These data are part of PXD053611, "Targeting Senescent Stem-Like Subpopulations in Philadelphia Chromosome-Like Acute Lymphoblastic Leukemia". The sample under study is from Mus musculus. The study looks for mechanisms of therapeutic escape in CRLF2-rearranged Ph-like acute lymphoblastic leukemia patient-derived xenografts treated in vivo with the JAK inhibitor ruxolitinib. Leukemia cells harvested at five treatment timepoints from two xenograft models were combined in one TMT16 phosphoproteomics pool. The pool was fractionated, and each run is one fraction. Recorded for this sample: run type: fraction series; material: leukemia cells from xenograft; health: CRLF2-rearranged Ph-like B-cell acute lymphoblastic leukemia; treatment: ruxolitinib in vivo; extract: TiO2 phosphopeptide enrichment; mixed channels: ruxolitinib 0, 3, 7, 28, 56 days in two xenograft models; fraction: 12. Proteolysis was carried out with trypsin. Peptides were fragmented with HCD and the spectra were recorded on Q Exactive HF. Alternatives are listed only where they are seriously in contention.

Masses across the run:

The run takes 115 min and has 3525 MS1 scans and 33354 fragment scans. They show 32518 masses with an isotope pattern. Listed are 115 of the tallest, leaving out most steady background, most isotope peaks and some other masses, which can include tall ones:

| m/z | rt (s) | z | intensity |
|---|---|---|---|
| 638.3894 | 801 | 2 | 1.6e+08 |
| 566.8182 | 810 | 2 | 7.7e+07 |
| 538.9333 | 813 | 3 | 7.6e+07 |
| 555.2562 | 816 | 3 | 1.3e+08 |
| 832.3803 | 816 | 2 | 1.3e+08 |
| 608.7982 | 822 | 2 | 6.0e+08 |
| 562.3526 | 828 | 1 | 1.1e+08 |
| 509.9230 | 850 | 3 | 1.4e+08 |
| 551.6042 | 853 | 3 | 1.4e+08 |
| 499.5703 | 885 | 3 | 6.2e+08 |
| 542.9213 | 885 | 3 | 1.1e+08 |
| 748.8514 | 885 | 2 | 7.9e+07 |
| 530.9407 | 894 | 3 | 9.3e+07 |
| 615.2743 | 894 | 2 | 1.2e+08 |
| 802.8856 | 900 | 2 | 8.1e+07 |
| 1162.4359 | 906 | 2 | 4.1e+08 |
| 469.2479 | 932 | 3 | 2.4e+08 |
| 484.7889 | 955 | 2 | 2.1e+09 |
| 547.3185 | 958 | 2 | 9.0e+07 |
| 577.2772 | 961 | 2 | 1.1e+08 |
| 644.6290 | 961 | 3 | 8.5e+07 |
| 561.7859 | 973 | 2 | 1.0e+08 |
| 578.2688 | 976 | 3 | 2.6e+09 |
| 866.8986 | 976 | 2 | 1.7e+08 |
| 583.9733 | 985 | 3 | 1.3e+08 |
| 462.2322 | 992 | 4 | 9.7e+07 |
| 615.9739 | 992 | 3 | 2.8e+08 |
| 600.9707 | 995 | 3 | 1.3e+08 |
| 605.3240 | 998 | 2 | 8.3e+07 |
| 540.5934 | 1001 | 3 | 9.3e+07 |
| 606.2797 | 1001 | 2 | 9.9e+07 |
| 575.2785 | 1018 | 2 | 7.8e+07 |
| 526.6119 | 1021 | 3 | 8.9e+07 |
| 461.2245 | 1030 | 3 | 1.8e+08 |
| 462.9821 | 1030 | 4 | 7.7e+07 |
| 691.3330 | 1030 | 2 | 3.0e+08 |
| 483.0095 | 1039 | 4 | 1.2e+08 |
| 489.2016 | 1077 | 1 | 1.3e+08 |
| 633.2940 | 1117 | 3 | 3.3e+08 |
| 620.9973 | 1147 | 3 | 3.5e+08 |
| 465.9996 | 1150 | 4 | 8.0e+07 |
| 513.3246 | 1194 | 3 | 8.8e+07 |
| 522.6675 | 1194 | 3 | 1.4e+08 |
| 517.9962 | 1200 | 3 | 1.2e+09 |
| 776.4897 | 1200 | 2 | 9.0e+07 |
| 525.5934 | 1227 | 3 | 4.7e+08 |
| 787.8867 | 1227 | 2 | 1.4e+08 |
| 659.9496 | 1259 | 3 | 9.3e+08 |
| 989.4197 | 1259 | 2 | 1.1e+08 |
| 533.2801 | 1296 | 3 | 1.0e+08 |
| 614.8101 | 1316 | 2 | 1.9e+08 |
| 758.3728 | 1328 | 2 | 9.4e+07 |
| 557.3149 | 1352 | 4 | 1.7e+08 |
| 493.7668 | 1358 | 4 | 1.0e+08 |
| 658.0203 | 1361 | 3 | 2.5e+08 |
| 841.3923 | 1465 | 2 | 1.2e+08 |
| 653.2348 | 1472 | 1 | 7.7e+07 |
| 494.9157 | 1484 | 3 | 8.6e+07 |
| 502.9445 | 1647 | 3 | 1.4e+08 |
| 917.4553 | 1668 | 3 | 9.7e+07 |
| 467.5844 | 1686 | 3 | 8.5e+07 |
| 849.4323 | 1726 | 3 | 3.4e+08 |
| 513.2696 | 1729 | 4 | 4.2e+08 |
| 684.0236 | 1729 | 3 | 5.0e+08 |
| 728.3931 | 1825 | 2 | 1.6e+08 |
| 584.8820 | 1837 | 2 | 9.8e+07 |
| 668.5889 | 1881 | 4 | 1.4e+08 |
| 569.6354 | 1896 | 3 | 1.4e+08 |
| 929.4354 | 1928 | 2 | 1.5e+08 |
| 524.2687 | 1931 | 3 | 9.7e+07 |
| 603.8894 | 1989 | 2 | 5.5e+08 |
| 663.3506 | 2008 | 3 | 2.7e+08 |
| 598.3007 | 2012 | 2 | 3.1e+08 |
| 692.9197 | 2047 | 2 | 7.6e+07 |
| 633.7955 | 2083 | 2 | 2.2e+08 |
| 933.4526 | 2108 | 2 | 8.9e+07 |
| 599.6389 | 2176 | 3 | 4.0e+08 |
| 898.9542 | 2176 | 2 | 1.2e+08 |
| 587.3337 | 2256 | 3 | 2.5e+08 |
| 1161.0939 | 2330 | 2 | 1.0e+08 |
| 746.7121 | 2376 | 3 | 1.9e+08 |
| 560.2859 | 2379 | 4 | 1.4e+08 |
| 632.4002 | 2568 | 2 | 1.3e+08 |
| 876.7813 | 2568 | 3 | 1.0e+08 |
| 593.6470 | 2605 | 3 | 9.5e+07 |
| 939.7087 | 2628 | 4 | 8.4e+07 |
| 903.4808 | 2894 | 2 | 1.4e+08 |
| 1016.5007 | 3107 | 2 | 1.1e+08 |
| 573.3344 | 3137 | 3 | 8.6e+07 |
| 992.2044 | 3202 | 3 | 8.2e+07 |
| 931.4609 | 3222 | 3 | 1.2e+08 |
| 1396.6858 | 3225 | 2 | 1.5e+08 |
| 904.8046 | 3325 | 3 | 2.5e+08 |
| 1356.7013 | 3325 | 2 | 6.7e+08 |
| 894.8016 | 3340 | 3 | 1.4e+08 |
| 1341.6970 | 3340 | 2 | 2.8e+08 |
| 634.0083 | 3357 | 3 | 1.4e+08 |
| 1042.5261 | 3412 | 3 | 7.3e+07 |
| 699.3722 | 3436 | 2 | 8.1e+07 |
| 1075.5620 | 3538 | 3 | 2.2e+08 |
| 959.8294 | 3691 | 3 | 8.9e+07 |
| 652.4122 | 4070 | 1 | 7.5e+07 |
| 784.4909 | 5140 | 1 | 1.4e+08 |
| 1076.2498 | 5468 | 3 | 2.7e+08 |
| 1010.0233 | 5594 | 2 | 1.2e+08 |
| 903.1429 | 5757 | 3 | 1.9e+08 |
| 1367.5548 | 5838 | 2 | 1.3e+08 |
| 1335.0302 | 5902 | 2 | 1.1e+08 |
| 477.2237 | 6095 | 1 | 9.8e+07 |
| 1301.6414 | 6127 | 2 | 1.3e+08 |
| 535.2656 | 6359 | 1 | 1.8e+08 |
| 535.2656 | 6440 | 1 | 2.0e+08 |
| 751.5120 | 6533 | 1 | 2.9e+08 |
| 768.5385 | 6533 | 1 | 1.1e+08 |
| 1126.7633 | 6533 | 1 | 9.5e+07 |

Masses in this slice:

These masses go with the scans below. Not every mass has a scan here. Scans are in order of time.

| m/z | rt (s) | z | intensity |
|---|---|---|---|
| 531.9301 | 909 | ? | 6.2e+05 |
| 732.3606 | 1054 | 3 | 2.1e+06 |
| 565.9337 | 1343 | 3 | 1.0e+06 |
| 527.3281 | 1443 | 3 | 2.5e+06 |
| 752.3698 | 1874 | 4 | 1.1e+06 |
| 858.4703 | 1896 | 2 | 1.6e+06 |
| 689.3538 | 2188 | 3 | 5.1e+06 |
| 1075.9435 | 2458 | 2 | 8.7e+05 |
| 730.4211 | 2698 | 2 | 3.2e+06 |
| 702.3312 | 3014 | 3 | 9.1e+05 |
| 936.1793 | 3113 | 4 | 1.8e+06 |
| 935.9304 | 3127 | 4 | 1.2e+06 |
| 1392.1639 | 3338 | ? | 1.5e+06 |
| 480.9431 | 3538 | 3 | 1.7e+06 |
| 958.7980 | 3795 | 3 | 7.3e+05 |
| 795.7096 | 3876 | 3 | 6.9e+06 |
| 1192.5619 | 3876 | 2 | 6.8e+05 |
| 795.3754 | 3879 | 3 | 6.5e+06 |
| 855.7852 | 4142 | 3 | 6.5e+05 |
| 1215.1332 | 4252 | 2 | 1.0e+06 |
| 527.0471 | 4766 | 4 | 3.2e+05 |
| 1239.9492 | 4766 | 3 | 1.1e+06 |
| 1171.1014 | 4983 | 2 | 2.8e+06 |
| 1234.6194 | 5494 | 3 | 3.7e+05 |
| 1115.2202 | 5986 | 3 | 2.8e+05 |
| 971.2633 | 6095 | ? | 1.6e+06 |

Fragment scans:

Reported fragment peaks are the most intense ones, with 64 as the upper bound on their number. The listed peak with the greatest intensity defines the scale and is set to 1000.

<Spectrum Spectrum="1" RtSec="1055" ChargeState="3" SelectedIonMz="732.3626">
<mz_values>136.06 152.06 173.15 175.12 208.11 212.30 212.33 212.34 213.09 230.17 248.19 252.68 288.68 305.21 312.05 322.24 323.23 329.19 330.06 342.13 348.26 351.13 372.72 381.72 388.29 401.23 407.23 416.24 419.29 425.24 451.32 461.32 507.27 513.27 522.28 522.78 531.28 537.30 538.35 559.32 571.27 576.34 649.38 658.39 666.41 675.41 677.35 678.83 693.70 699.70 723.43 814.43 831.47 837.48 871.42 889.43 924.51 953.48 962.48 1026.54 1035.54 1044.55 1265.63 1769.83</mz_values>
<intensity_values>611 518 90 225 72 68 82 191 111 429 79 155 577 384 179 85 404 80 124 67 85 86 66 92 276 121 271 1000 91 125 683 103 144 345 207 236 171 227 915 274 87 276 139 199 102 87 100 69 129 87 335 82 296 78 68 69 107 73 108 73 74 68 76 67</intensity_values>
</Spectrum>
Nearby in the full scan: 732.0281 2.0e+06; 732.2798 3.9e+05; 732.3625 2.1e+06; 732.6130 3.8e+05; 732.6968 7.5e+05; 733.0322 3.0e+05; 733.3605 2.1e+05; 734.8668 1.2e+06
Explained peaks: {"y1+ +K(tmtpro)": 451.32, "y2+ +S": 538.35, "y3+ +Q": 666.41, "y4+ +G": 723.43, "y5+ +N": 837.48, "y6+ +S": 924.51, "y9+ +PDE": 1265.63, "b1+ +(tmtpro)-R": 461.32, "b2+ +D": 576.34, "b2++": 288.68, "b3+ +V": 675.41, "b4++ +S": 381.72, "b7++ +S(ph)PD": 571.27, "y3-NH3+": 649.38, "y7-H2O+": 1035.54, "b2-NH3+": 559.32, "b3-NH3+": 658.39, "b4-H2O++": 372.72, "b5-H3PO4+": 831.47, "b5-H3PO4++": 416.24, "b7-H3PO4++": 522.28, "int PD": 213.09, "int PDE": 342.13, "whole tag": 305.21, "b7-H3PO4++ iso1": 522.78}
Putative peptide: (tmtpro)-RDVSS(ph)PDESNGQSK(tmtpro) via the M+1 peak
How sure: fairly confident
Lower-ranked matches: (tmtpro)-RDVS(ph)SPDESNGQSK(tmtpro) via the M+1 peak [doubtful]
The fragments leave the site open.

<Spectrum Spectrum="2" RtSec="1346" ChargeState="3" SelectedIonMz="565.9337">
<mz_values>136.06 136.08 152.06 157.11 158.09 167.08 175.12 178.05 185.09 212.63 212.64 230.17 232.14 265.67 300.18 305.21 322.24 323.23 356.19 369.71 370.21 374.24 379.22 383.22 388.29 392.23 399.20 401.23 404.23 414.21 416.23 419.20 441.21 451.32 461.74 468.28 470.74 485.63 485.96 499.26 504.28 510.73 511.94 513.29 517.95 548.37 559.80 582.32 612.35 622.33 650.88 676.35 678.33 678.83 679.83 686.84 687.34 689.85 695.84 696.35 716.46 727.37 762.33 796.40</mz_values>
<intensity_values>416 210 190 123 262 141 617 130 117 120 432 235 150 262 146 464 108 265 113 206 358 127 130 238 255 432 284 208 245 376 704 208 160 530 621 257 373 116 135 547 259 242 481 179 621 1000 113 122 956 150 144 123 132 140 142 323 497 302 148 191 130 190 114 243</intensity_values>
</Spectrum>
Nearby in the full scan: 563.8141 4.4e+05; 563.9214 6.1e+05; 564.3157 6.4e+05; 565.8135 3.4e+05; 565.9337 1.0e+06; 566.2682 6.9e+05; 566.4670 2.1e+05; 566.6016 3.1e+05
Explained peaks: {"y1+ +R": 175.12, "y2+ +G": 232.14, "y4+ +PS": 416.23, "y6+ +IM(ox)": 676.35, "b1+ +(tmtpro)-Y": 468.28, "b2+ +N": 582.32, "b3++ +R": 369.71, "b5++ +S(ph)D": 510.73, "y1-H2O+": 157.11, "y1-NH3+": 158.09, "y4-NH3+": 399.20, "y5-CH4SO+": 499.26, "y6-CH4SO+": 612.35, "y7-CH4SO+": 727.37, "b4-H3PO4++": 404.23, "b5-H3PO4++": 461.74, "Y immonium": 136.08, "whole tag": 305.21}
Putative peptide: (tmtpro)-YNRS(ph)DIM(ox)PSGR
How sure: confident

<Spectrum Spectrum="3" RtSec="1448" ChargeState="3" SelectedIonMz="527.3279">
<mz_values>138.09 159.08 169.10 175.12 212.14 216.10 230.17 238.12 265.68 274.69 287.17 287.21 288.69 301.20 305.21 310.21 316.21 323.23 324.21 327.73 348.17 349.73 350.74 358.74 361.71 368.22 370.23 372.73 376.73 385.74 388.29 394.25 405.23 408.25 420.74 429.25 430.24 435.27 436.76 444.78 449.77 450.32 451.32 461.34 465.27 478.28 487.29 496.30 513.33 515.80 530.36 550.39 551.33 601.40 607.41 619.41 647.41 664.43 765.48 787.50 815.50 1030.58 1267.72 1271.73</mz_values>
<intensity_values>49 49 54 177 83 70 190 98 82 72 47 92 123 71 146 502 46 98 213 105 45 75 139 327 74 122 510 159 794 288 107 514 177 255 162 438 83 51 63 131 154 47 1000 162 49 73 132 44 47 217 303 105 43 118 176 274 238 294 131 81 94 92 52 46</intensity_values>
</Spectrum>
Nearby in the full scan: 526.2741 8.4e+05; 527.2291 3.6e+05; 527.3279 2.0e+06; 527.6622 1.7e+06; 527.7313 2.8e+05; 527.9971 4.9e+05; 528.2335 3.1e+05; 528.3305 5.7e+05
Explained peaks: none made
Putative peptide: no peptide assigned

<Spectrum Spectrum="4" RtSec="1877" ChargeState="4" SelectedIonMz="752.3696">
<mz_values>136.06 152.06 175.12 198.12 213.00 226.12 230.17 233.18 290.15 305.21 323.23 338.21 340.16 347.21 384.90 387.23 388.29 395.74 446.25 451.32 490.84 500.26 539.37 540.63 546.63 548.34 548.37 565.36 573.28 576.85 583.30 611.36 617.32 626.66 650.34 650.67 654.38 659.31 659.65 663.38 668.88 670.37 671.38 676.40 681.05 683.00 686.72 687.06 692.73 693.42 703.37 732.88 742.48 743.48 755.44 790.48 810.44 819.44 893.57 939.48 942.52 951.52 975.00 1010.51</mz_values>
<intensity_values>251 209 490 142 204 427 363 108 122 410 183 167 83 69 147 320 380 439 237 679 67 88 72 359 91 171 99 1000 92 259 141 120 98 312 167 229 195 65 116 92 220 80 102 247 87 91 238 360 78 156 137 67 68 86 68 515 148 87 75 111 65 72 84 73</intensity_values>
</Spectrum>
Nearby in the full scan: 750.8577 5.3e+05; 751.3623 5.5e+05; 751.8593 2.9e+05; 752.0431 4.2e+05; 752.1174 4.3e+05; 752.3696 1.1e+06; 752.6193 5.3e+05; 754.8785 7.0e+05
Explained peaks: {"y1+ +K(tmtpro)": 451.32, "y2+ +N": 565.36, "y3+ +Q": 693.42, "y3++": 347.21, "y4+ +P": 790.48, "y4++": 395.74, "b5++": 576.85, "b5+++": 384.90, "y3-NH3+": 676.40, "y4-NH3++": 387.23, "b6-H3PO4++": 611.36, "b7-H3PO4++": 668.88, "int PQN": 340.16, "whole tag": 305.21}
Putative peptide: (tmtpro)-RSK(tmtpro)GDS(ph)DVS(ph)DEEAAPQNK(tmtpro) via the M+1 peak
How sure: fairly confident

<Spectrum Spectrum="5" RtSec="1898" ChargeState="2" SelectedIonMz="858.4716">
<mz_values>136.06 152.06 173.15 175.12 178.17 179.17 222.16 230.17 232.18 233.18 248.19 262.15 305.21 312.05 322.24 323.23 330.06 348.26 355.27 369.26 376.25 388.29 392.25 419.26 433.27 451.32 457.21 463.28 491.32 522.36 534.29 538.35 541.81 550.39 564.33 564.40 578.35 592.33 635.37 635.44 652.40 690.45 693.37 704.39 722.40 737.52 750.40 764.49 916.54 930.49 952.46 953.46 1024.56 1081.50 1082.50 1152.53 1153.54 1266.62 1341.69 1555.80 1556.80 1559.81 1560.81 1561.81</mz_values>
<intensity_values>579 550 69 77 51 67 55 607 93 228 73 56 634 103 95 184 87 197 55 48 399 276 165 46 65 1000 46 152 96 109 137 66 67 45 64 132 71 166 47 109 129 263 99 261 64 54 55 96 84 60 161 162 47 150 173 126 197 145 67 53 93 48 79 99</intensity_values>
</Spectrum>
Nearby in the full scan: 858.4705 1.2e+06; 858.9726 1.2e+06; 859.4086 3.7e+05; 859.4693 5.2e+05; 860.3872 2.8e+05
Explained peaks: {"y1+ +K(tmtpro)": 451.32, "y2+ +I": 564.40, "y3+ +A": 635.44, "y4+ +E": 764.49, "b1+ +(tmtpro)-A": 376.25, "b2+ +S": 463.28, "b3+ +E": 592.33, "b4+ +T": 693.37, "b5+ +G": 750.40, "b7+ +SD": 952.46, "b8+ +E": 1081.50, "b9+ +A": 1152.53, "a1+": 348.26, "a3+": 564.33, "a5+": 722.40, "whole tag": 305.21, "b7+ iso1": 953.46, "b8+ iso1": 1082.50}
Putative peptide: (tmtpro)-ASETGSDEAIK(tmtpro)
How sure: confident

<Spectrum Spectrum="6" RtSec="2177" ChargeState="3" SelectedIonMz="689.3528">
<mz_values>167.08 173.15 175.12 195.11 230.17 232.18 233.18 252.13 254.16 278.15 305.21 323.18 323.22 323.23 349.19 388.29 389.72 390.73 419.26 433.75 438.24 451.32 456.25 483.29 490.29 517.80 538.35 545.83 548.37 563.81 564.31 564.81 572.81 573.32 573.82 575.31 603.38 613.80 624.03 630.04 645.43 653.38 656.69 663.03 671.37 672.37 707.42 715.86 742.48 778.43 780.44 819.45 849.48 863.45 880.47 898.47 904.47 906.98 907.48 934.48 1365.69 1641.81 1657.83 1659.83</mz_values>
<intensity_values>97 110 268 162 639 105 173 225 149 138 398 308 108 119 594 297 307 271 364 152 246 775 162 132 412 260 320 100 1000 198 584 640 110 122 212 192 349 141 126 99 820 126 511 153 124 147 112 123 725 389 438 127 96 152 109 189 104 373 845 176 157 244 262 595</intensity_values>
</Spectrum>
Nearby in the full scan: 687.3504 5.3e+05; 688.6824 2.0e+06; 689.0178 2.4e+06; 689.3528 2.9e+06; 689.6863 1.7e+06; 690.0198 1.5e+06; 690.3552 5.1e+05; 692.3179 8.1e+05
Explained peaks: {"y1+ +K(tmtpro)": 451.32, "y2+ +S": 538.35, "y3+ +D": 653.38, "y5++ +GR": 433.75, "y6++ +V": 483.29, "b1+ +(tmtpro)-N": 419.26, "b2+ +A": 490.29, "b3+ +L": 603.38, "b5+ +SE": 819.45, "b6+ +D": 934.48, "y5-NH3+": 849.48, "y7-H3PO4++": 517.80, "y8-H3PO4++": 575.31, "y10-H3PO4+": 1365.69, "b11-H3PO4++": 715.86, "precursor-H3PO4+++": 656.69, "whole tag": 305.21}
Putative peptide: (tmtpro)-NALSEDS(ph)VGRDSK(tmtpro)
How sure: confident

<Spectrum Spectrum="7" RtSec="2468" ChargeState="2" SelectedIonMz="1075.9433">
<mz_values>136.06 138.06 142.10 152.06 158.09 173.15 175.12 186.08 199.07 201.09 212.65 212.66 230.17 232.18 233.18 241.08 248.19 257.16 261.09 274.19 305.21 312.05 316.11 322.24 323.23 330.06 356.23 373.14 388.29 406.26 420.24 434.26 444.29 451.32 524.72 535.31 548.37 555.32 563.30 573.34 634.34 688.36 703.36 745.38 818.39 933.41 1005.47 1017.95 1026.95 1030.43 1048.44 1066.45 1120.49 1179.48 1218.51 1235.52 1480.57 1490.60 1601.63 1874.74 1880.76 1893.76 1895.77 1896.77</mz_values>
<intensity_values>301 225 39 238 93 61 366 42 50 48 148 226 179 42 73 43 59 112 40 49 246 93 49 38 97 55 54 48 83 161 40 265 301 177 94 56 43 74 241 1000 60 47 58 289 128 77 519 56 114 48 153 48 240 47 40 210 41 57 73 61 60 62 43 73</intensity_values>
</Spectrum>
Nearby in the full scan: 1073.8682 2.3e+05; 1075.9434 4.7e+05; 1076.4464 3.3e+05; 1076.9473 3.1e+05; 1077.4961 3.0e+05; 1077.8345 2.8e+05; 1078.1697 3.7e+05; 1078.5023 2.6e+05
Explained peaks: {"y1+ +R": 175.12, "y2+ +V": 274.19, "y4+ +AV": 444.29, "y5+ +E": 573.34, "y6+ +D": 688.36, "y7+ +G": 745.38, "y9+ +ME": 1005.47, "y10+ +D": 1120.49, "y11+ +D": 1235.52, "b1+ +(tmtpro)-E": 434.26, "b2+ +E": 563.30, "b3+ +A": 634.34, "y1-NH3+": 158.09, "y2-NH3+": 257.16, "y3-NH3+": 356.23, "y5-H2O+": 555.32, "y11-NH3+": 1218.51, "y14-H3PO4+": 1490.60, "b4-H3PO4+": 703.36, "b5-H3PO4+": 818.39, "b6-H3PO4+": 933.41, "b7-H3PO4+": 1048.44, "b8-H3PO4+": 1179.48, "b11-H3PO4+": 1480.57, "a1+": 406.26, "a2+": 535.31, "precursor-H3PO4++": 1026.95, "int EA": 201.09, "int ME": 261.09, "int DEA": 316.11, "int GDEA": 373.14, "whole tag": 305.21}
Putative peptide: (tmtpro)-EEAS(ph)DDDMEGDEAVVR
How sure: confident

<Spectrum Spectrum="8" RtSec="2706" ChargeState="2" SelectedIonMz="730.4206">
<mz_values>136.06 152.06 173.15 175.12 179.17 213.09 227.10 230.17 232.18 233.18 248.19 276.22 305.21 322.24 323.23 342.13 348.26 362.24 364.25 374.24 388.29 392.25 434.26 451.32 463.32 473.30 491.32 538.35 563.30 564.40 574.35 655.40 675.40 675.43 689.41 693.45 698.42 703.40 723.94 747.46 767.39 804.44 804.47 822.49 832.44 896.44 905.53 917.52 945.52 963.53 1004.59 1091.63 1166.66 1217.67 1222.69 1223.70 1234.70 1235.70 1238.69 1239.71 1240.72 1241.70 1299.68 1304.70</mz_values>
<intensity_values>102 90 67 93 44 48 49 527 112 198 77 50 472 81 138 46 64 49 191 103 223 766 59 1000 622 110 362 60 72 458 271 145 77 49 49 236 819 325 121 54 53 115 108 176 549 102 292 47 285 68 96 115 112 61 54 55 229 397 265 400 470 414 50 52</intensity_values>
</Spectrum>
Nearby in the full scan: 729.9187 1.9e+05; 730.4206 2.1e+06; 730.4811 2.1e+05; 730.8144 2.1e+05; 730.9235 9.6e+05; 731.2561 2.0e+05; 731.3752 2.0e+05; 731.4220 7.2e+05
Explained peaks: {"y1+ +K(tmtpro)": 451.32, "y2+ +L": 564.40, "y3+ +E": 693.45, "y4+ +E": 822.49, "b1+ +(tmtpro)-S": 392.25, "b2+ +V": 491.32, "b4+ +M(ox)E": 767.39, "b5+ +E": 896.44, "y3-H2O+": 675.43, "y4-H2O+": 804.47, "y5-CH4SO+": 905.53, "y6-CH4SO+": 1004.59, "b2-H2O+": 473.30, "b3-CH4SO+": 574.35, "b4-CH4SO+": 703.40, "b5-CH4SO+": 832.44, "b6-CH4SO+": 945.52, "a1+": 364.25, "a2+": 463.32, "precursor-CH4SO++": 698.42, "whole tag": 305.21}
Putative peptide: (tmtpro)-SVM(ox)EELK(tmtpro)
How sure: confident

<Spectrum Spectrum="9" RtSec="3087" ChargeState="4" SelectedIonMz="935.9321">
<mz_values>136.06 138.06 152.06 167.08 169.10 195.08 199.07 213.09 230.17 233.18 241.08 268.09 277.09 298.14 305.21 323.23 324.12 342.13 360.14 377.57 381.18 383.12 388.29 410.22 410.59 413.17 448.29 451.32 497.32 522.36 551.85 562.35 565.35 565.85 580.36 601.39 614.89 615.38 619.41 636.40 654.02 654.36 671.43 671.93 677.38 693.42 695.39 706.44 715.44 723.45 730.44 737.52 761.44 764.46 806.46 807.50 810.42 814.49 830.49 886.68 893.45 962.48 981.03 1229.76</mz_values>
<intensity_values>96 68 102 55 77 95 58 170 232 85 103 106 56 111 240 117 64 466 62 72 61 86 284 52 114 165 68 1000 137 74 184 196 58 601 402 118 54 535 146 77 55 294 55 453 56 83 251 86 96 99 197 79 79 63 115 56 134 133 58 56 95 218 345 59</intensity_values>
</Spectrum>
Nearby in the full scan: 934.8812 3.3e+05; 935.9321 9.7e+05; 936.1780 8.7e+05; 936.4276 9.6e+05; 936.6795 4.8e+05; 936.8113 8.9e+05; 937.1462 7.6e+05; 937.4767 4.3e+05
Explained peaks: {"y1+ +K(tmtpro)": 451.32, "y2+ +E": 580.36, "y3+ +D": 695.39, "y4+ +D": 810.42, "b1+ +(tmtpro)-K(tmtpro)": 737.52, "b3++ +QQ": 497.32, "b4++ +H": 565.85, "b4+++": 377.57, "b5+ +V": 1229.76, "b5++": 615.38, "b5+++": 410.59, "b6++ +I": 671.93, "b6+++": 448.29, "b7++ +S": 715.44, "b9++ +TE": 830.49, "b12++ +EGD": 981.03, "b12+++": 654.36, "y2-H2O+": 562.35, "y3-H2O+": 677.38, "y5-H3PO4+": 893.45, "b7-H2O++": 706.44, "int M(ox)E": 277.09, "int TEE-H2O": 342.13, "int TEE": 360.14, "whole tag": 305.21}
Putative peptide: (tmtpro)-K(tmtpro)QQHVISTEEGDMM(ox)ETNS(ph)T(ph)DDEK(tmtpro)
How sure: tentative
Lower-ranked matches: (tmtpro)-K(tmtpro)QQHVISTEEGDMM(ox)ET(ph)NST(ph)DDEK(tmtpro) [doubtful]; (tmtpro)-K(tmtpro)QQHVISTEEGDMM(ox)ET(ph)NS(ph)TDDEK(tmtpro) [doubtful]; (tmtpro)-K(tmtpro)QQHVISTEEGDM(ox)MET(ph)NS(ph)TDDEK(tmtpro) [doubtful]
The fragments leave the site open.

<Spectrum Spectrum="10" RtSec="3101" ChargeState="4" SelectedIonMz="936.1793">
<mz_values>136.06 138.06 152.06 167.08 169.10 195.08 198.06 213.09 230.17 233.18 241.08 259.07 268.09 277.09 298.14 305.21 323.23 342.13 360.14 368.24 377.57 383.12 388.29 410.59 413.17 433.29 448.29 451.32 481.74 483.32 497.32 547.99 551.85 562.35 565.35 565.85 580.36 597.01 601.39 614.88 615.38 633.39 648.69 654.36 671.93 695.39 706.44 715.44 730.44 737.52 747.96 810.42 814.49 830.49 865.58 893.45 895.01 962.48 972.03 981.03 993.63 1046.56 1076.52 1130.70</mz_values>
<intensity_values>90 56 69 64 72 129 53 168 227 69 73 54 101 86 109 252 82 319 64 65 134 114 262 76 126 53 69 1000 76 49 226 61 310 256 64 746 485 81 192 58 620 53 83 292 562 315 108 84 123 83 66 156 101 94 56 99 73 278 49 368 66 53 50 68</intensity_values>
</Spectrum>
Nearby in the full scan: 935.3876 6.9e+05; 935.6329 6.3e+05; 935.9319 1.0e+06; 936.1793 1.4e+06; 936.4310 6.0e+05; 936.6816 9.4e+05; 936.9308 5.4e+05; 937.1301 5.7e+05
Explained peaks: {"y1+ +K(tmtpro)": 451.32, "y2+ +E": 580.36, "y3+ +D": 695.39, "y4+ +D": 810.42, "b1+ +(tmtpro)-K(tmtpro)": 737.52, "b2+ +Q": 865.58, "b2++": 433.29, "b3+ +Q": 993.63, "b3++": 497.32, "b4+ +H": 1130.70, "b4++": 565.85, "b4+++": 377.57, "b5++ +V": 615.38, "b5+++": 410.59, "b6++ +I": 671.93, "b6+++": 448.29, "b7++ +S": 715.44, "b9++ +TE": 830.49, "b10++ +E": 895.01, "b10+++": 597.01, "b12++ +GD": 981.03, "b12+++": 654.36, "b13++ +M": 1046.56, "y2-H2O+": 562.35, "y5-H3PO4+": 893.45, "b7-H2O++": 706.44, "b12-H2O++": 972.03, "int M(ox)E-H2O": 259.07, "int M(ox)E": 277.09, "int TEE-H2O": 342.13, "int TEE": 360.14, "whole tag": 305.21}
Putative peptide: (tmtpro)-K(tmtpro)QQHVISTEEGDMM(ox)ETNS(ph)T(ph)DDEK(tmtpro) via the M+1 peak
How sure: tentative
Lower-ranked matches: (tmtpro)-K(tmtpro)QQHVISTEEGDMM(ox)ET(ph)NST(ph)DDEK(tmtpro) via the M+1 peak [doubtful]; (tmtpro)-K(tmtpro)QQHVISTEEGDMM(ox)ET(ph)NS(ph)TDDEK(tmtpro) via the M+1 peak [doubtful]
The fragments leave the site open.

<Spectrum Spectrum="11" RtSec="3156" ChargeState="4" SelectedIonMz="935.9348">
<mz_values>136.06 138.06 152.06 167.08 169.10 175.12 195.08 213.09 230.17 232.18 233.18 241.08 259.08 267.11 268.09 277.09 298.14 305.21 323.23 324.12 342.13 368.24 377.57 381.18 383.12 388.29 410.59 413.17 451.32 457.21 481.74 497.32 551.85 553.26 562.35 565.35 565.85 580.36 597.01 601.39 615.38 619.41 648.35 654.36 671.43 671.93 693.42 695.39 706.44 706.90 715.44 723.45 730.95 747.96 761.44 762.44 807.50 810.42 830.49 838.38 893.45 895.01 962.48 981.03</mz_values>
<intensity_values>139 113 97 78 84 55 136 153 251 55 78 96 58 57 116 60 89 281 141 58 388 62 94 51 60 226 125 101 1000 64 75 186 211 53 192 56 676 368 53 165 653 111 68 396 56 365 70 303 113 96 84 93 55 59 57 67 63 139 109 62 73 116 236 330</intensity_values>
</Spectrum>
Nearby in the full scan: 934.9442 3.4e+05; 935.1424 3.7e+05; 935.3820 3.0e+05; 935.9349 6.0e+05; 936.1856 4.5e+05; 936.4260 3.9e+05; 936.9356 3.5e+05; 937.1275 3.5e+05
Explained peaks: {"y1+ +K(tmtpro)": 451.32, "y2+ +E": 580.36, "y3+ +D": 695.39, "y4+ +D": 810.42, "b3++ +(tmtpro)-K(tmtpro)QQ": 497.32, "b4++ +H": 565.85, "b4+++": 377.57, "b5++ +V": 615.38, "b5+++": 410.59, "b6++ +I": 671.93, "b7++ +S": 715.44, "b9++ +TE": 830.49, "b10++ +E": 895.01, "b10+++": 597.01, "b12++ +GD": 981.03, "b12+++": 654.36, "y2-H2O+": 562.35, "y5-H3PO4+": 893.45, "b7-H2O++": 706.44, "whole tag": 305.21}
Putative peptide: (tmtpro)-K(tmtpro)QQHVISTEEGDM(ox)METNS(ph)T(ph)DDEK(tmtpro)
How sure: tentative
Lower-ranked matches: (tmtpro)-K(tmtpro)QQHVISTEEGDM(ox)MET(ph)NST(ph)DDEK(tmtpro) [doubtful]; (tmtpro)-K(tmtpro)QQHVISTEEGDMM(ox)ET(ph)NS(ph)TDDEK(tmtpro) [doubtful]; (tmtpro)-K(tmtpro)QQHVISTEEGDM(ox)MET(ph)NS(ph)TDDEK(tmtpro) [doubtful]
The fragments leave the site open.

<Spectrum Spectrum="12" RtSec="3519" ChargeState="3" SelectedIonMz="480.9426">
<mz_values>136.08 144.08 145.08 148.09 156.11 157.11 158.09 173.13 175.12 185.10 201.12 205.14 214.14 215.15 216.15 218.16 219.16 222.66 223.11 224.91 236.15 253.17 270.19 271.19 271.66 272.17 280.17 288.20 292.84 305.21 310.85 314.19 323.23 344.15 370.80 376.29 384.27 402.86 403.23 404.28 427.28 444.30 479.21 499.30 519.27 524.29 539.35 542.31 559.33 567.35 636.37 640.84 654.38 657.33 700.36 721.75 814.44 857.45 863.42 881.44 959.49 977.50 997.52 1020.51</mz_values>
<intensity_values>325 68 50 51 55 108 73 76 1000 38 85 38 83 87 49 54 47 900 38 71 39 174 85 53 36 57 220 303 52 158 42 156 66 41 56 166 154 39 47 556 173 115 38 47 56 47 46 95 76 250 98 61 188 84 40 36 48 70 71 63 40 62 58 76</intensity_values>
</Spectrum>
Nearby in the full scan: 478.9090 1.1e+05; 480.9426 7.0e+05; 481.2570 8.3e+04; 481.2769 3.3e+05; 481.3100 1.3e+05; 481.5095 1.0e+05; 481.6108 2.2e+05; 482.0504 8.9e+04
Explained peaks: {"y1+ +R": 175.12, "y3+ +IR": 444.30, "y3++": 222.66, "y4+ +D": 559.33, "y4++": 280.17, "y8++": 519.27, "b1+ +(tmtpro)-V": 404.28, "b2+ +Y": 567.35, "b3+ +S": 654.38, "b6+ +LDD": 997.52, "y1-H2O+": 157.11, "y1-NH3+": 158.09, "y2-NH3+": 314.19, "y3-NH3+": 427.28, "y3-NH3++": 214.14, "y4-NH3+": 542.31, "y4-NH3++": 271.66, "y5-NH3+": 657.33, "y7-NH3+": 857.45, "y8-NH3+": 1020.51, "b3-H2O+": 636.37, "a1+": 376.29, "a2+": 539.35, "int SL-CO": 173.13, "int SL": 201.12, "int IR": 270.19, "int LDD": 344.15, "int YSLD": 479.21, "Y immonium": 136.08, "whole tag": 305.21}
Putative peptide: (tmtpro)-VYSLDDIRR
How sure: confident

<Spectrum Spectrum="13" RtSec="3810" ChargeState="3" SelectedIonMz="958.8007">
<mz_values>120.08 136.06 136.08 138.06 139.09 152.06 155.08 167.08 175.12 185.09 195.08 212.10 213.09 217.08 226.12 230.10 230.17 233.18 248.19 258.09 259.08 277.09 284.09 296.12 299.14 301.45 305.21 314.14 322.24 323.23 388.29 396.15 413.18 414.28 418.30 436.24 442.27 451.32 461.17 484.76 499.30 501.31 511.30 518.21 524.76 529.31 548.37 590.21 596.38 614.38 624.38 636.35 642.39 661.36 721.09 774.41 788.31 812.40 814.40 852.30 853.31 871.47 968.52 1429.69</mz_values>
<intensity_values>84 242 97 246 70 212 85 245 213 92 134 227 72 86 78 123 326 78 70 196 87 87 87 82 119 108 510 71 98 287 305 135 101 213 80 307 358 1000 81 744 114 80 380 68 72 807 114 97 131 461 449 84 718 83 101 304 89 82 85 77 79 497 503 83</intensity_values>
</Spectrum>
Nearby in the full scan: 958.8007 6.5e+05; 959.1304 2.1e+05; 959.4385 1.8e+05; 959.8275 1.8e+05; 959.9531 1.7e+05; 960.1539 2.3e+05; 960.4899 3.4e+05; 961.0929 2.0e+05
Explained peaks: {"y1+ +K(tmtpro)": 451.32, "y2+ +Y": 614.38, "y3+ +C(cam)": 774.41, "y4+ +P": 871.47, "y4++": 436.24, "y5+ +P": 968.52, "y5++": 484.76, "b1+ +(tmtpro)-H": 442.27, "b2+ +S": 529.31, "b3+ +I": 642.39, "b2-H2O+": 511.30, "b3-H2O+": 624.38, "b10-CH4SO+": 1429.69, "a1+": 414.28, "a2+": 501.31, "int PS-H2O": 167.08, "int PS": 185.09, "int PN": 212.10, "int DP": 213.09, "int SE": 217.08, "int PC(cam)-CO": 230.10, "int PC(cam)": 258.09, "int EM(ox)-H2O": 259.08, "int EM(ox)": 277.09, "int PSE-H2O": 296.12, "int PNS": 299.14, "int PSE": 314.14, "int PNSN": 413.18, "int PSEM(ox)": 461.17, "int PPC(cam)Y": 518.21, "int PSEM(ox)E": 590.21, "F immonium": 120.08, "Y immonium": 136.08, "whole tag": 305.21}
Putative peptide: (tmtpro)-HSIPSEM(ox)EFDPNSNPPC(cam)YK(tmtpro) via the M+1 peak
How sure: leaning

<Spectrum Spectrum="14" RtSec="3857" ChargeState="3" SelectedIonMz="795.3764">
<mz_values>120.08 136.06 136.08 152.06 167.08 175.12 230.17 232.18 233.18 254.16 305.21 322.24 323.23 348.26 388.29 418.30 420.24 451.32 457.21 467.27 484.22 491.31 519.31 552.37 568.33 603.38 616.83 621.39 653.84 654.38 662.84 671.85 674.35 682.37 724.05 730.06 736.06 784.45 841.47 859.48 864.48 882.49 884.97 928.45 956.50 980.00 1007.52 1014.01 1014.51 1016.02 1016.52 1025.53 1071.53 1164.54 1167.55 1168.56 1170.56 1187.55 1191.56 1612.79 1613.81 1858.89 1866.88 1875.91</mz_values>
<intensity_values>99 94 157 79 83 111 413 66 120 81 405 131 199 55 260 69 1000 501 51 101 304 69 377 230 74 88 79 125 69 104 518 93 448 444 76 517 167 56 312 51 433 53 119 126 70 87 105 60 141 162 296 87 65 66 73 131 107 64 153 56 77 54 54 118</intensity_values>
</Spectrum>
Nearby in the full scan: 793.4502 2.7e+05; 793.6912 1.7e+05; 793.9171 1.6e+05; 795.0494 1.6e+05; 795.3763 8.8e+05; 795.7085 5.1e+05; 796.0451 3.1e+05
Explained peaks: {"y1+ +K(tmtpro)": 451.32, "y2+ +T": 552.37, "b1+ +(tmtpro)-D": 420.24, "b2+ +V": 519.31, "b3+ +Y": 682.37, "y3-H3PO4+": 621.39, "y4-H3PO4+": 784.45, "y5-H3PO4+": 841.47, "y6-H3PO4+": 956.50, "y7-H3PO4+": 1071.53, "y9-H3PO4++": 662.84, "b5-H3PO4+": 864.48, "b8-H3PO4++": 616.83, "b9-H3PO4++": 674.35, "a2+": 491.31, "a3+": 654.38, "int PR": 254.16, "int PRDD": 484.22, "Y immonium": 136.08, "whole tag": 305.21}
Putative peptide: (tmtpro)-DVYLS(ph)PRDDGYS(ph)TK(tmtpro)
How sure: confident

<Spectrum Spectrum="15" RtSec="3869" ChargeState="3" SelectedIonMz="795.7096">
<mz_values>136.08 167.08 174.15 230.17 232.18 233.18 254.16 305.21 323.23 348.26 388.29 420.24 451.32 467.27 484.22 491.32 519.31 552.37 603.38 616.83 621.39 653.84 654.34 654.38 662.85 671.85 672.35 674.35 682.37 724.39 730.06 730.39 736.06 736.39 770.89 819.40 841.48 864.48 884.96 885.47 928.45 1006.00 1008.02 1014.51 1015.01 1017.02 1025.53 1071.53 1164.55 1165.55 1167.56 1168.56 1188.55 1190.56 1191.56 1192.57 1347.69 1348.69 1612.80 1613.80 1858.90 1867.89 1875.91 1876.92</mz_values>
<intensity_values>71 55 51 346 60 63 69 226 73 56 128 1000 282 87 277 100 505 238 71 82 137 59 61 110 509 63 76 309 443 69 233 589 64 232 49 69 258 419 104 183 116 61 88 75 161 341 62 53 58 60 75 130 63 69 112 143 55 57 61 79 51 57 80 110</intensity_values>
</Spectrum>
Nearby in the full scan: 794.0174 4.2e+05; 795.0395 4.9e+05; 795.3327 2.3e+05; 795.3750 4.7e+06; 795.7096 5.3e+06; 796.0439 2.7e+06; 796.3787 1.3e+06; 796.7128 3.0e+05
Explained peaks: {"y1+ +K(tmtpro)": 451.32, "y2+ +T": 552.37, "b1+ +(tmtpro)-D": 420.24, "b2+ +V": 519.31, "b3+ +Y": 682.37, "y3-H3PO4+": 621.39, "y5-H3PO4+": 841.48, "y7-H3PO4+": 1071.53, "y9-H3PO4++": 662.85, "b5-H3PO4+": 864.48, "b8-H3PO4++": 616.83, "b9-H3PO4+": 1347.69, "b9-H3PO4++": 674.35, "a2+": 491.32, "a3+": 654.38, "int PR": 254.16, "int PRDD": 484.22, "Y immonium": 136.08, "whole tag": 305.21, "b9-H3PO4+ iso1": 1348.69}
Putative peptide: (tmtpro)-DVYLS(ph)PRDDGYS(ph)TK(tmtpro) via the M+1 peak
How sure: tentative

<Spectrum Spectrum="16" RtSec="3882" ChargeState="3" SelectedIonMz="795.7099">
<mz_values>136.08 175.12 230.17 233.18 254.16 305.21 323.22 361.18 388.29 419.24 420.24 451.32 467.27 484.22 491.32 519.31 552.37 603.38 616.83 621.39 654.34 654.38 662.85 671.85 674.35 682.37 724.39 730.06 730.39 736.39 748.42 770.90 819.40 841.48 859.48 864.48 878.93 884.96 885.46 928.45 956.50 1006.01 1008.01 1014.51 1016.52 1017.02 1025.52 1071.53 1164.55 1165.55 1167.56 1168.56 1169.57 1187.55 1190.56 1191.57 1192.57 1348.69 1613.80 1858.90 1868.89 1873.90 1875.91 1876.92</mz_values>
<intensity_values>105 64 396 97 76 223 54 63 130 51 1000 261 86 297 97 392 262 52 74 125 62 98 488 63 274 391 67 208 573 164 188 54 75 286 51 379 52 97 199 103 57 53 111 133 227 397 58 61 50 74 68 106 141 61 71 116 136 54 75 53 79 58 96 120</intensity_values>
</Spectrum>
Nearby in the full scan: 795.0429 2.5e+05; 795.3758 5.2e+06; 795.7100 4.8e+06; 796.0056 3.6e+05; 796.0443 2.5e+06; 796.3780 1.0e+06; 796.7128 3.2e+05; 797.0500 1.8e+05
Explained peaks: {"y1+ +K(tmtpro)": 451.32, "y2+ +T": 552.37, "b1+ +(tmtpro)-D": 420.24, "b2+ +V": 519.31, "b3+ +Y": 682.37, "y3-H3PO4+": 621.39, "y5-H3PO4+": 841.48, "y6-H3PO4+": 956.50, "y7-H3PO4+": 1071.53, "y9-H3PO4++": 662.85, "b5-H3PO4+": 864.48, "b8-H3PO4++": 616.83, "b9-H3PO4++": 674.35, "a2+": 491.32, "a3+": 654.38, "int PR": 254.16, "int PRDD": 484.22, "Y immonium": 136.08, "whole tag": 305.21}
Putative peptide: (tmtpro)-DVYLS(ph)PRDDGYS(ph)TK(tmtpro) via the M+1 peak
How sure: doubtful

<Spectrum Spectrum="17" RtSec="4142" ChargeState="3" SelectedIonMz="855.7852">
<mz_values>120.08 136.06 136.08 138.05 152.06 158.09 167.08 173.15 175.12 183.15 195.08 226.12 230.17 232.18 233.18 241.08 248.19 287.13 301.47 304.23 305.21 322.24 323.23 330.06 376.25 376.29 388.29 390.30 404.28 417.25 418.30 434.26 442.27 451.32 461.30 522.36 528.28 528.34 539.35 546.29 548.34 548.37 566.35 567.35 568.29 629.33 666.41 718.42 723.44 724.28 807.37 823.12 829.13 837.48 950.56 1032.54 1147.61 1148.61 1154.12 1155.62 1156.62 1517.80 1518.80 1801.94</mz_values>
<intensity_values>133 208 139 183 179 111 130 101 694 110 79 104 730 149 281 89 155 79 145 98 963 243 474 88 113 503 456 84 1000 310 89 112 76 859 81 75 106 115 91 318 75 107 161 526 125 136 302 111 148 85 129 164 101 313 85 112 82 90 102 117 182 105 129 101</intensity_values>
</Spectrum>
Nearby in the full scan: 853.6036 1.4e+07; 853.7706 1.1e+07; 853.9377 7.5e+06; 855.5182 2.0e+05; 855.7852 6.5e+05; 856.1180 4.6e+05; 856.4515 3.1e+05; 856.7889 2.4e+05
Explained peaks: {"y1+ +R": 175.12, "y3+ +LE": 417.25, "y4+ +E": 546.29, "b1+ +(tmtpro)-V": 404.28, "b2+ +Y": 567.35, "b3+ +V": 666.41, "b4+ +G": 723.44, "b5+ +N": 837.48, "b6+ +L": 950.56, "y1-NH3+": 158.09, "y2-NH3+": 287.13, "y4-H2O+": 528.28, "y5-H3PO4+": 629.33, "y11-H3PO4+": 1517.80, "y14-H3PO4+": 1801.94, "y16-H3PO4++": 1032.54, "a1+": 376.29, "a2+": 539.35, "precursor-H3PO4+++": 823.12, "int NGNK(tmtpro)": 718.42, "Y immonium": 136.08, "whole tag": 305.21, "y11-H3PO4+ iso1": 1518.80}
Putative peptide: (tmtpro)-VYVGNLGNNGNK(tmtpro)T(ph)ELER
How sure: confident

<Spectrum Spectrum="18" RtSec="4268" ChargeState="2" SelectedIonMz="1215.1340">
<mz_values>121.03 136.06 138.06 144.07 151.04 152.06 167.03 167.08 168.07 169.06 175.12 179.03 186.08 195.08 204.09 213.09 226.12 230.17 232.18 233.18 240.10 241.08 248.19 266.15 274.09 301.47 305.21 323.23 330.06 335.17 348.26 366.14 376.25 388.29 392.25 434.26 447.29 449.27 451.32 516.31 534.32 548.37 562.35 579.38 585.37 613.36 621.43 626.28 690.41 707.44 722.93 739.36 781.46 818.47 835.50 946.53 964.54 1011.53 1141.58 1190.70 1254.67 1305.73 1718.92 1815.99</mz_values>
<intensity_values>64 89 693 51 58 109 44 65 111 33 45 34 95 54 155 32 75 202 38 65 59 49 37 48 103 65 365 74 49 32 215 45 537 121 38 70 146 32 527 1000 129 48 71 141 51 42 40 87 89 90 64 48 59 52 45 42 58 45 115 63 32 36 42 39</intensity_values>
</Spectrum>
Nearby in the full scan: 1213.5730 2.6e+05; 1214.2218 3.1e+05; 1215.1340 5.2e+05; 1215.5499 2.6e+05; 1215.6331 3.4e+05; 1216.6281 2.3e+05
Explained peaks: {"y1+ +K(tmtpro)": 451.32, "y2+ +Q": 579.38, "y3+ +Q": 707.44, "y4+ +Q": 835.50, "y5+ +E": 964.54, "y7+ +LI": 1190.70, "y8+ +D": 1305.73, "y13+": 1718.92, "y14+ +P": 1815.99, "b1+ +(tmtpro)-A": 376.25, "b2+ +A": 447.29, "y2-NH3+": 562.35, "y3-NH3+": 690.41, "y4-NH3+": 818.47, "y5-H2O+": 946.53, "b3-H3PO4+": 516.31, "b4-H3PO4+": 613.36, "b6-H3PO4+": 781.46, "b10-H3PO4+": 1141.58, "b11-H3PO4+": 1254.67, "a1+": 348.26, "int PPA": 266.15, "whole tag": 305.21}
Putative peptide: (tmtpro)-AAS(ph)PPASASDLIEQQQK(tmtpro)
How sure: fairly confident

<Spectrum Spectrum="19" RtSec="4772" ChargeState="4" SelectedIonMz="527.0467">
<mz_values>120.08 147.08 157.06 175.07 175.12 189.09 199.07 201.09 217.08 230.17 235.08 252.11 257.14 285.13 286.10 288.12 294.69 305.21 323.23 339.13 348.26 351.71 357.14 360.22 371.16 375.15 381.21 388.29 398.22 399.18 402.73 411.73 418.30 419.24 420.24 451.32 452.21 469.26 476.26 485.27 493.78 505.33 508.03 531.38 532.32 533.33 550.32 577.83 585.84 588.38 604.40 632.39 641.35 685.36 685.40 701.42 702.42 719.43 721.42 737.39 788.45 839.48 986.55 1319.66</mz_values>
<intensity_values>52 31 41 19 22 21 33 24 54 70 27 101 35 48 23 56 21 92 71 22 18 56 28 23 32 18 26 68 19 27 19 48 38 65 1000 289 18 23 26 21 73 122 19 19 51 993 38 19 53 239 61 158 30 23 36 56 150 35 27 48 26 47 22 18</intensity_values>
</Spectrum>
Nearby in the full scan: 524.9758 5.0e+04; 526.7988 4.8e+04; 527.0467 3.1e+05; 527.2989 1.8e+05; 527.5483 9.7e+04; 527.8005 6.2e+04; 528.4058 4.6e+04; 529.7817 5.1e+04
Explained peaks: {"y1+ +K(tmtpro)": 451.32, "y2+ +H": 588.38, "y2++": 294.69, "y3+ +N": 702.42, "y3++": 351.71, "y4+ +H": 839.48, "y5+ +F": 986.55, "y5++": 493.78, "y6++ +L": 550.32, "y7++ +A": 585.84, "y10++ +SSE": 737.39, "b1+ +(tmtpro)-D": 420.24, "b2+ +L": 533.33, "b3+ +V": 632.39, "b4+ +S": 719.43, "y3-NH3+": 685.40, "y4-NH3++": 411.73, "y5-NH3++": 485.27, "y8-H2O++": 641.35, "y9-NH3++": 685.36, "b4-H2O+": 701.42, "b5-H2O+": 788.45, "a2+": 505.33, "a3+": 604.40, "int SS-CO": 147.08, "int SS-H2O": 157.06, "int SS": 175.07, "int SE-CO": 189.09, "int SE-H2O": 199.07, "int EA": 201.09, "int SE": 217.08, "int HN": 252.11, "int FH-CO": 257.14, "int FH": 285.13, "int SEA": 288.12, "int SSEA": 375.15, "int LFH": 398.22, "int FHN": 399.18, "int ALFH": 469.26, "F immonium": 120.08, "whole tag": 305.21}
Putative peptide: (tmtpro)-DLVSSEALFHNHK(tmtpro)
How sure: confident

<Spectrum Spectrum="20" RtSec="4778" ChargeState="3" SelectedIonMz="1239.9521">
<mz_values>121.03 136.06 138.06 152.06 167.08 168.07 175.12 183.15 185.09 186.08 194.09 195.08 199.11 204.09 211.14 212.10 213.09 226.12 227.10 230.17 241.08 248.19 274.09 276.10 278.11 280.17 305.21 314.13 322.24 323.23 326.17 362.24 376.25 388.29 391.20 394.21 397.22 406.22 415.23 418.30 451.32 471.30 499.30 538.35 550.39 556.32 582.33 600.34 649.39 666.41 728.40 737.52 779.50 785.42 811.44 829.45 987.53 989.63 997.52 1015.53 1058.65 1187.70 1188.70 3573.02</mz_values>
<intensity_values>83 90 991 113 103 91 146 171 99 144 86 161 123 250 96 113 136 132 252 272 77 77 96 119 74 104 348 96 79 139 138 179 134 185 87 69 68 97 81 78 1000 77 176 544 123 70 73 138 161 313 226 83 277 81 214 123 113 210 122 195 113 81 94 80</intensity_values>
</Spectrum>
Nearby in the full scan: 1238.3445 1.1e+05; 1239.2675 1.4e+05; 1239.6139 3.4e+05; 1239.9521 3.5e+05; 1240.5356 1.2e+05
Explained peaks: {"y1+ +K(tmtpro)": 451.32, "y2+ +S": 538.35, "y3+ +Q": 666.41, "y4+ +L": 779.50, "y6+ +PL": 989.63, "b1+ +(tmtpro)-G": 362.24, "b2+ +H": 499.30, "b3+ +T": 600.34, "b4+ +Q": 728.40, "b5+ +T": 829.45, "b5++": 415.23, "b6+ +W": 1015.53, "y3-NH3+": 649.39, "y7-H3PO4+": 1058.65, "y8-H3PO4+": 1187.70, "b3-H2O+": 582.33, "b5-H2O+": 811.44, "b5-H2O++": 406.22, "b6-H2O+": 997.52, "a2+": 471.30, "a6+": 987.53, "int SP-H2O": 167.08, "int PL-CO": 183.15, "int SP": 185.09, "int PE-CO": 199.11, "int PL": 211.14, "int PD": 213.09, "int PE": 227.10, "int M(ox)Q": 276.10, "int PDT": 314.13, "int PEV": 326.17, "whole tag": 305.21, "y8-H3PO4+ iso1": 1188.70}
Putative peptide: (tmtpro)-GHTQTWPDTSSPEVM(ox)QTQVES(ph)PLLQSK(tmtpro) via the M+2 peak
How sure: fairly confident
Lower-ranked matches: (tmtpro)-GHTQTWPDTSS(ph)PEVM(ox)QTQVESPLLQSK(tmtpro) via the M+2 peak [doubtful]
The fragments leave the site open.

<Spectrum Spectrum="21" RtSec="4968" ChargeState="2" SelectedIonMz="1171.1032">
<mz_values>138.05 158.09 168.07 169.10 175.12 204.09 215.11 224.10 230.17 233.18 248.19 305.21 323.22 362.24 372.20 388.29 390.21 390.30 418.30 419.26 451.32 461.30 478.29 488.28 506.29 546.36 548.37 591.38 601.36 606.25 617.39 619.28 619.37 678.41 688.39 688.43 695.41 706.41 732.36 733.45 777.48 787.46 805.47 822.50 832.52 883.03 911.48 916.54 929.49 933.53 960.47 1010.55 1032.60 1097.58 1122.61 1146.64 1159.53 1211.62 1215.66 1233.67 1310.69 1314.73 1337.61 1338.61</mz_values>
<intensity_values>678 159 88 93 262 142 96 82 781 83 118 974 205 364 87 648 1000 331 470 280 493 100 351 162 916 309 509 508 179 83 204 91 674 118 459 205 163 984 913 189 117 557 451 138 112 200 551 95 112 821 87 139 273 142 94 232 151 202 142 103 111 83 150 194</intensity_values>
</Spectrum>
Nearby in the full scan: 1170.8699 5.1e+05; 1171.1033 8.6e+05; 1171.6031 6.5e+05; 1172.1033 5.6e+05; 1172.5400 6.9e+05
Explained peaks: {"b1+ +(tmtpro)-G": 362.24, "b2+ +G": 419.26, "b3+ +S": 506.29, "b4+ +I": 619.37, "b5+ +S": 706.41, "b6+ +V": 805.47, "b7+ +Q": 933.53, "b8+ +V": 1032.60, "b9+ +N": 1146.64, "b10+ +S": 1233.67, "b12++ +VK(tmtpro)": 883.03, "b15++ +FDS(ph)": 1097.58, "y5-H3PO4+": 911.48, "y6-H3PO4+": 1010.55, "y8-H3PO4+": 1211.62, "y9-H3PO4+": 1310.69, "b3-H2O+": 488.28, "b4-H2O+": 601.36, "b5-H2O+": 688.39, "b6-H2O+": 787.46, "b10-H2O+": 1215.66, "b11-H2O+": 1314.73, "a3+": 478.29, "a4+": 591.38, "a5+": 678.41, "a6+": 777.48, "int K(tmtpro)FD": 695.41, "int NSVK(tmtpro)": 733.45, "whole tag": 305.21}
Putative peptide: (tmtpro)-GGSISVQVNSVK(tmtpro)FDS(ph)E
How sure: confident

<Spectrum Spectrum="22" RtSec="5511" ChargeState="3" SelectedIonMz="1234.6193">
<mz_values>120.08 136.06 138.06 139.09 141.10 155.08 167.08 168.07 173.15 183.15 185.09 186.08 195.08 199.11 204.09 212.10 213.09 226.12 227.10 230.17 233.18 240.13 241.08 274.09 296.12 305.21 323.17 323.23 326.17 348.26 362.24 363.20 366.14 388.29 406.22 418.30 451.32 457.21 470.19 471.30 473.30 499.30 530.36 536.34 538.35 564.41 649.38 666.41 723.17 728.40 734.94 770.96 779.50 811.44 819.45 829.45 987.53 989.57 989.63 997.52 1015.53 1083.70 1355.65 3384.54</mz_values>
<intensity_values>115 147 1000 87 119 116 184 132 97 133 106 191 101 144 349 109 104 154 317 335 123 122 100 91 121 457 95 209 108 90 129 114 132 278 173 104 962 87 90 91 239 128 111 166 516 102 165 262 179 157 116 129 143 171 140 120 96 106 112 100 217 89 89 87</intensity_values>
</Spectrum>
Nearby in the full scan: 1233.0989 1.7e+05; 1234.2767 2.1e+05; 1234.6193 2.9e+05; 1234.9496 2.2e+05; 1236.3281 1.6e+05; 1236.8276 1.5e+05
Explained peaks: {"y1+ +K(tmtpro)": 451.32, "y2+ +S": 538.35, "y3+ +Q": 666.41, "y4+ +L": 779.50, "y6+ +PL": 989.63, "b1+ +(tmtpro)-G": 362.24, "b2+ +H": 499.30, "b4+ +TQ": 728.40, "b5+ +T": 829.45, "b6+ +W": 1015.53, "y3-NH3+": 649.38, "b5-H2O+": 811.44, "b5-H2O++": 406.22, "b6-H2O+": 997.52, "b22-H3PO4++": 1355.65, "a2+": 471.30, "a6+": 987.53, "int PEV": 326.17, "int PEVM": 457.21, "whole tag": 305.21}
Putative peptide: (tmtpro)-GHTQTWPDTSSPEVMQTQVES(ph)PLLQSK(tmtpro) via the M+2 peak
How sure: tentative
Lower-ranked matches: (tmtpro)-GHTQTWPDTSS(ph)PEVMQTQVESPLLQSK(tmtpro) via the M+2 peak [doubtful]; (tmtpro)-GHTQTWPDTS(ph)SPEVMQTQVESPLLQSK(tmtpro) via the M+2 peak [doubtful]
The fragments leave the site open.

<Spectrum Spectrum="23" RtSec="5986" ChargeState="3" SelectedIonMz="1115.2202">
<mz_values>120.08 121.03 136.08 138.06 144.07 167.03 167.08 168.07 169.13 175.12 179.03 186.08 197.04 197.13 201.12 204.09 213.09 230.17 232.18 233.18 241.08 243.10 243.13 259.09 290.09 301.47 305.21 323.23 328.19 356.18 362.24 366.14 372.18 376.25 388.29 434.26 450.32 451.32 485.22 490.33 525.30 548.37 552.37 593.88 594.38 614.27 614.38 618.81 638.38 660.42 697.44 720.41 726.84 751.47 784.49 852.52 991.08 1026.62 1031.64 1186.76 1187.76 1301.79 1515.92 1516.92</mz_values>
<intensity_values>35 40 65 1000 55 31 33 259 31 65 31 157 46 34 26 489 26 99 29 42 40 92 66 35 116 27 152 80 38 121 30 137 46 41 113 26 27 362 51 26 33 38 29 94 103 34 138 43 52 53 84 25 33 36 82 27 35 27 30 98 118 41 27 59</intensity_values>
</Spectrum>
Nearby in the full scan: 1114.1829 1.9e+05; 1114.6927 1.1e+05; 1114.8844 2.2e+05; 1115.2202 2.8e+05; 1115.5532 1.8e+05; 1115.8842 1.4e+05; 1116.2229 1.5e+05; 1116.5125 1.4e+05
Explained peaks: none made
Putative peptide: none found

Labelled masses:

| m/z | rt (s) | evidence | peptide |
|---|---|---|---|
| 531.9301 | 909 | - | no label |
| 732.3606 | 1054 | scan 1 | (tmtpro)-RDVSS(ph)PDESNGQSK(tmtpro) via the M+1 peak (site uncertain) |
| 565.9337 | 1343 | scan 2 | (tmtpro)-YNRS(ph)DIM(ox)PSGR |
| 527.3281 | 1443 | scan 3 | no label |
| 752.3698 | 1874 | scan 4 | (tmtpro)-RSK(tmtpro)GDS(ph)DVS(ph)DEEAAPQNK(tmtpro) via the M+1 peak |
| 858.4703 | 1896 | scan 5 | (tmtpro)-ASETGSDEAIK(tmtpro) |
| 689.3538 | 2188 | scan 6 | (tmtpro)-NALSEDS(ph)VGRDSK(tmtpro) |
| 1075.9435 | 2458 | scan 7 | (tmtpro)-EEAS(ph)DDDMEGDEAVVR |
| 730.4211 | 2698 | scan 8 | (tmtpro)-SVM(ox)EELK(tmtpro) |
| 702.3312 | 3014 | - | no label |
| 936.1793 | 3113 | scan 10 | (tmtpro)-K(tmtpro)QQHVISTEEGDMM(ox)ETNS(ph)T(ph)DDEK(tmtpro) via the M+1 peak (site uncertain) |
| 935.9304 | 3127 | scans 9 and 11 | (tmtpro)-K(tmtpro)QQHVISTEEGDMM(ox)ETNS(ph)T(ph)DDEK(tmtpro) (site uncertain) |
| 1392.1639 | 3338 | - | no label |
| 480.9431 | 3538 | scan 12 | (tmtpro)-VYSLDDIRR |
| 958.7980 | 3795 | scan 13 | (tmtpro)-HSIPSEM(ox)EFDPNSNPPC(cam)YK(tmtpro) via the M+1 peak (uncertain) |
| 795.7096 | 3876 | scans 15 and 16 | (tmtpro)-DVYLS(ph)PRDDGYS(ph)TK(tmtpro) via the M+1 peak (only a guess) |
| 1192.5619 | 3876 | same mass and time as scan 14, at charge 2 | (tmtpro)-DVYLS(ph)PRDDGYS(ph)TK(tmtpro) |
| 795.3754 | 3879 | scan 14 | (tmtpro)-DVYLS(ph)PRDDGYS(ph)TK(tmtpro) |
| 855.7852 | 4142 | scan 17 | (tmtpro)-VYVGNLGNNGNK(tmtpro)T(ph)ELER |
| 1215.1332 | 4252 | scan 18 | (tmtpro)-AAS(ph)PPASASDLIEQQQK(tmtpro) |
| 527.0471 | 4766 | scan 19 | (tmtpro)-DLVSSEALFHNHK(tmtpro) |
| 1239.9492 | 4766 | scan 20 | (tmtpro)-GHTQTWPDTSSPEVM(ox)QTQVES(ph)PLLQSK(tmtpro) via the M+2 peak (site uncertain) |
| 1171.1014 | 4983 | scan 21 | (tmtpro)-GGSISVQVNSVK(tmtpro)FDS(ph)E |
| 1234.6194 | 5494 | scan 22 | (tmtpro)-GHTQTWPDTSSPEVMQTQVES(ph)PLLQSK(tmtpro) via the M+2 peak (only a guess) |
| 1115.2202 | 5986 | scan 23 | no label |
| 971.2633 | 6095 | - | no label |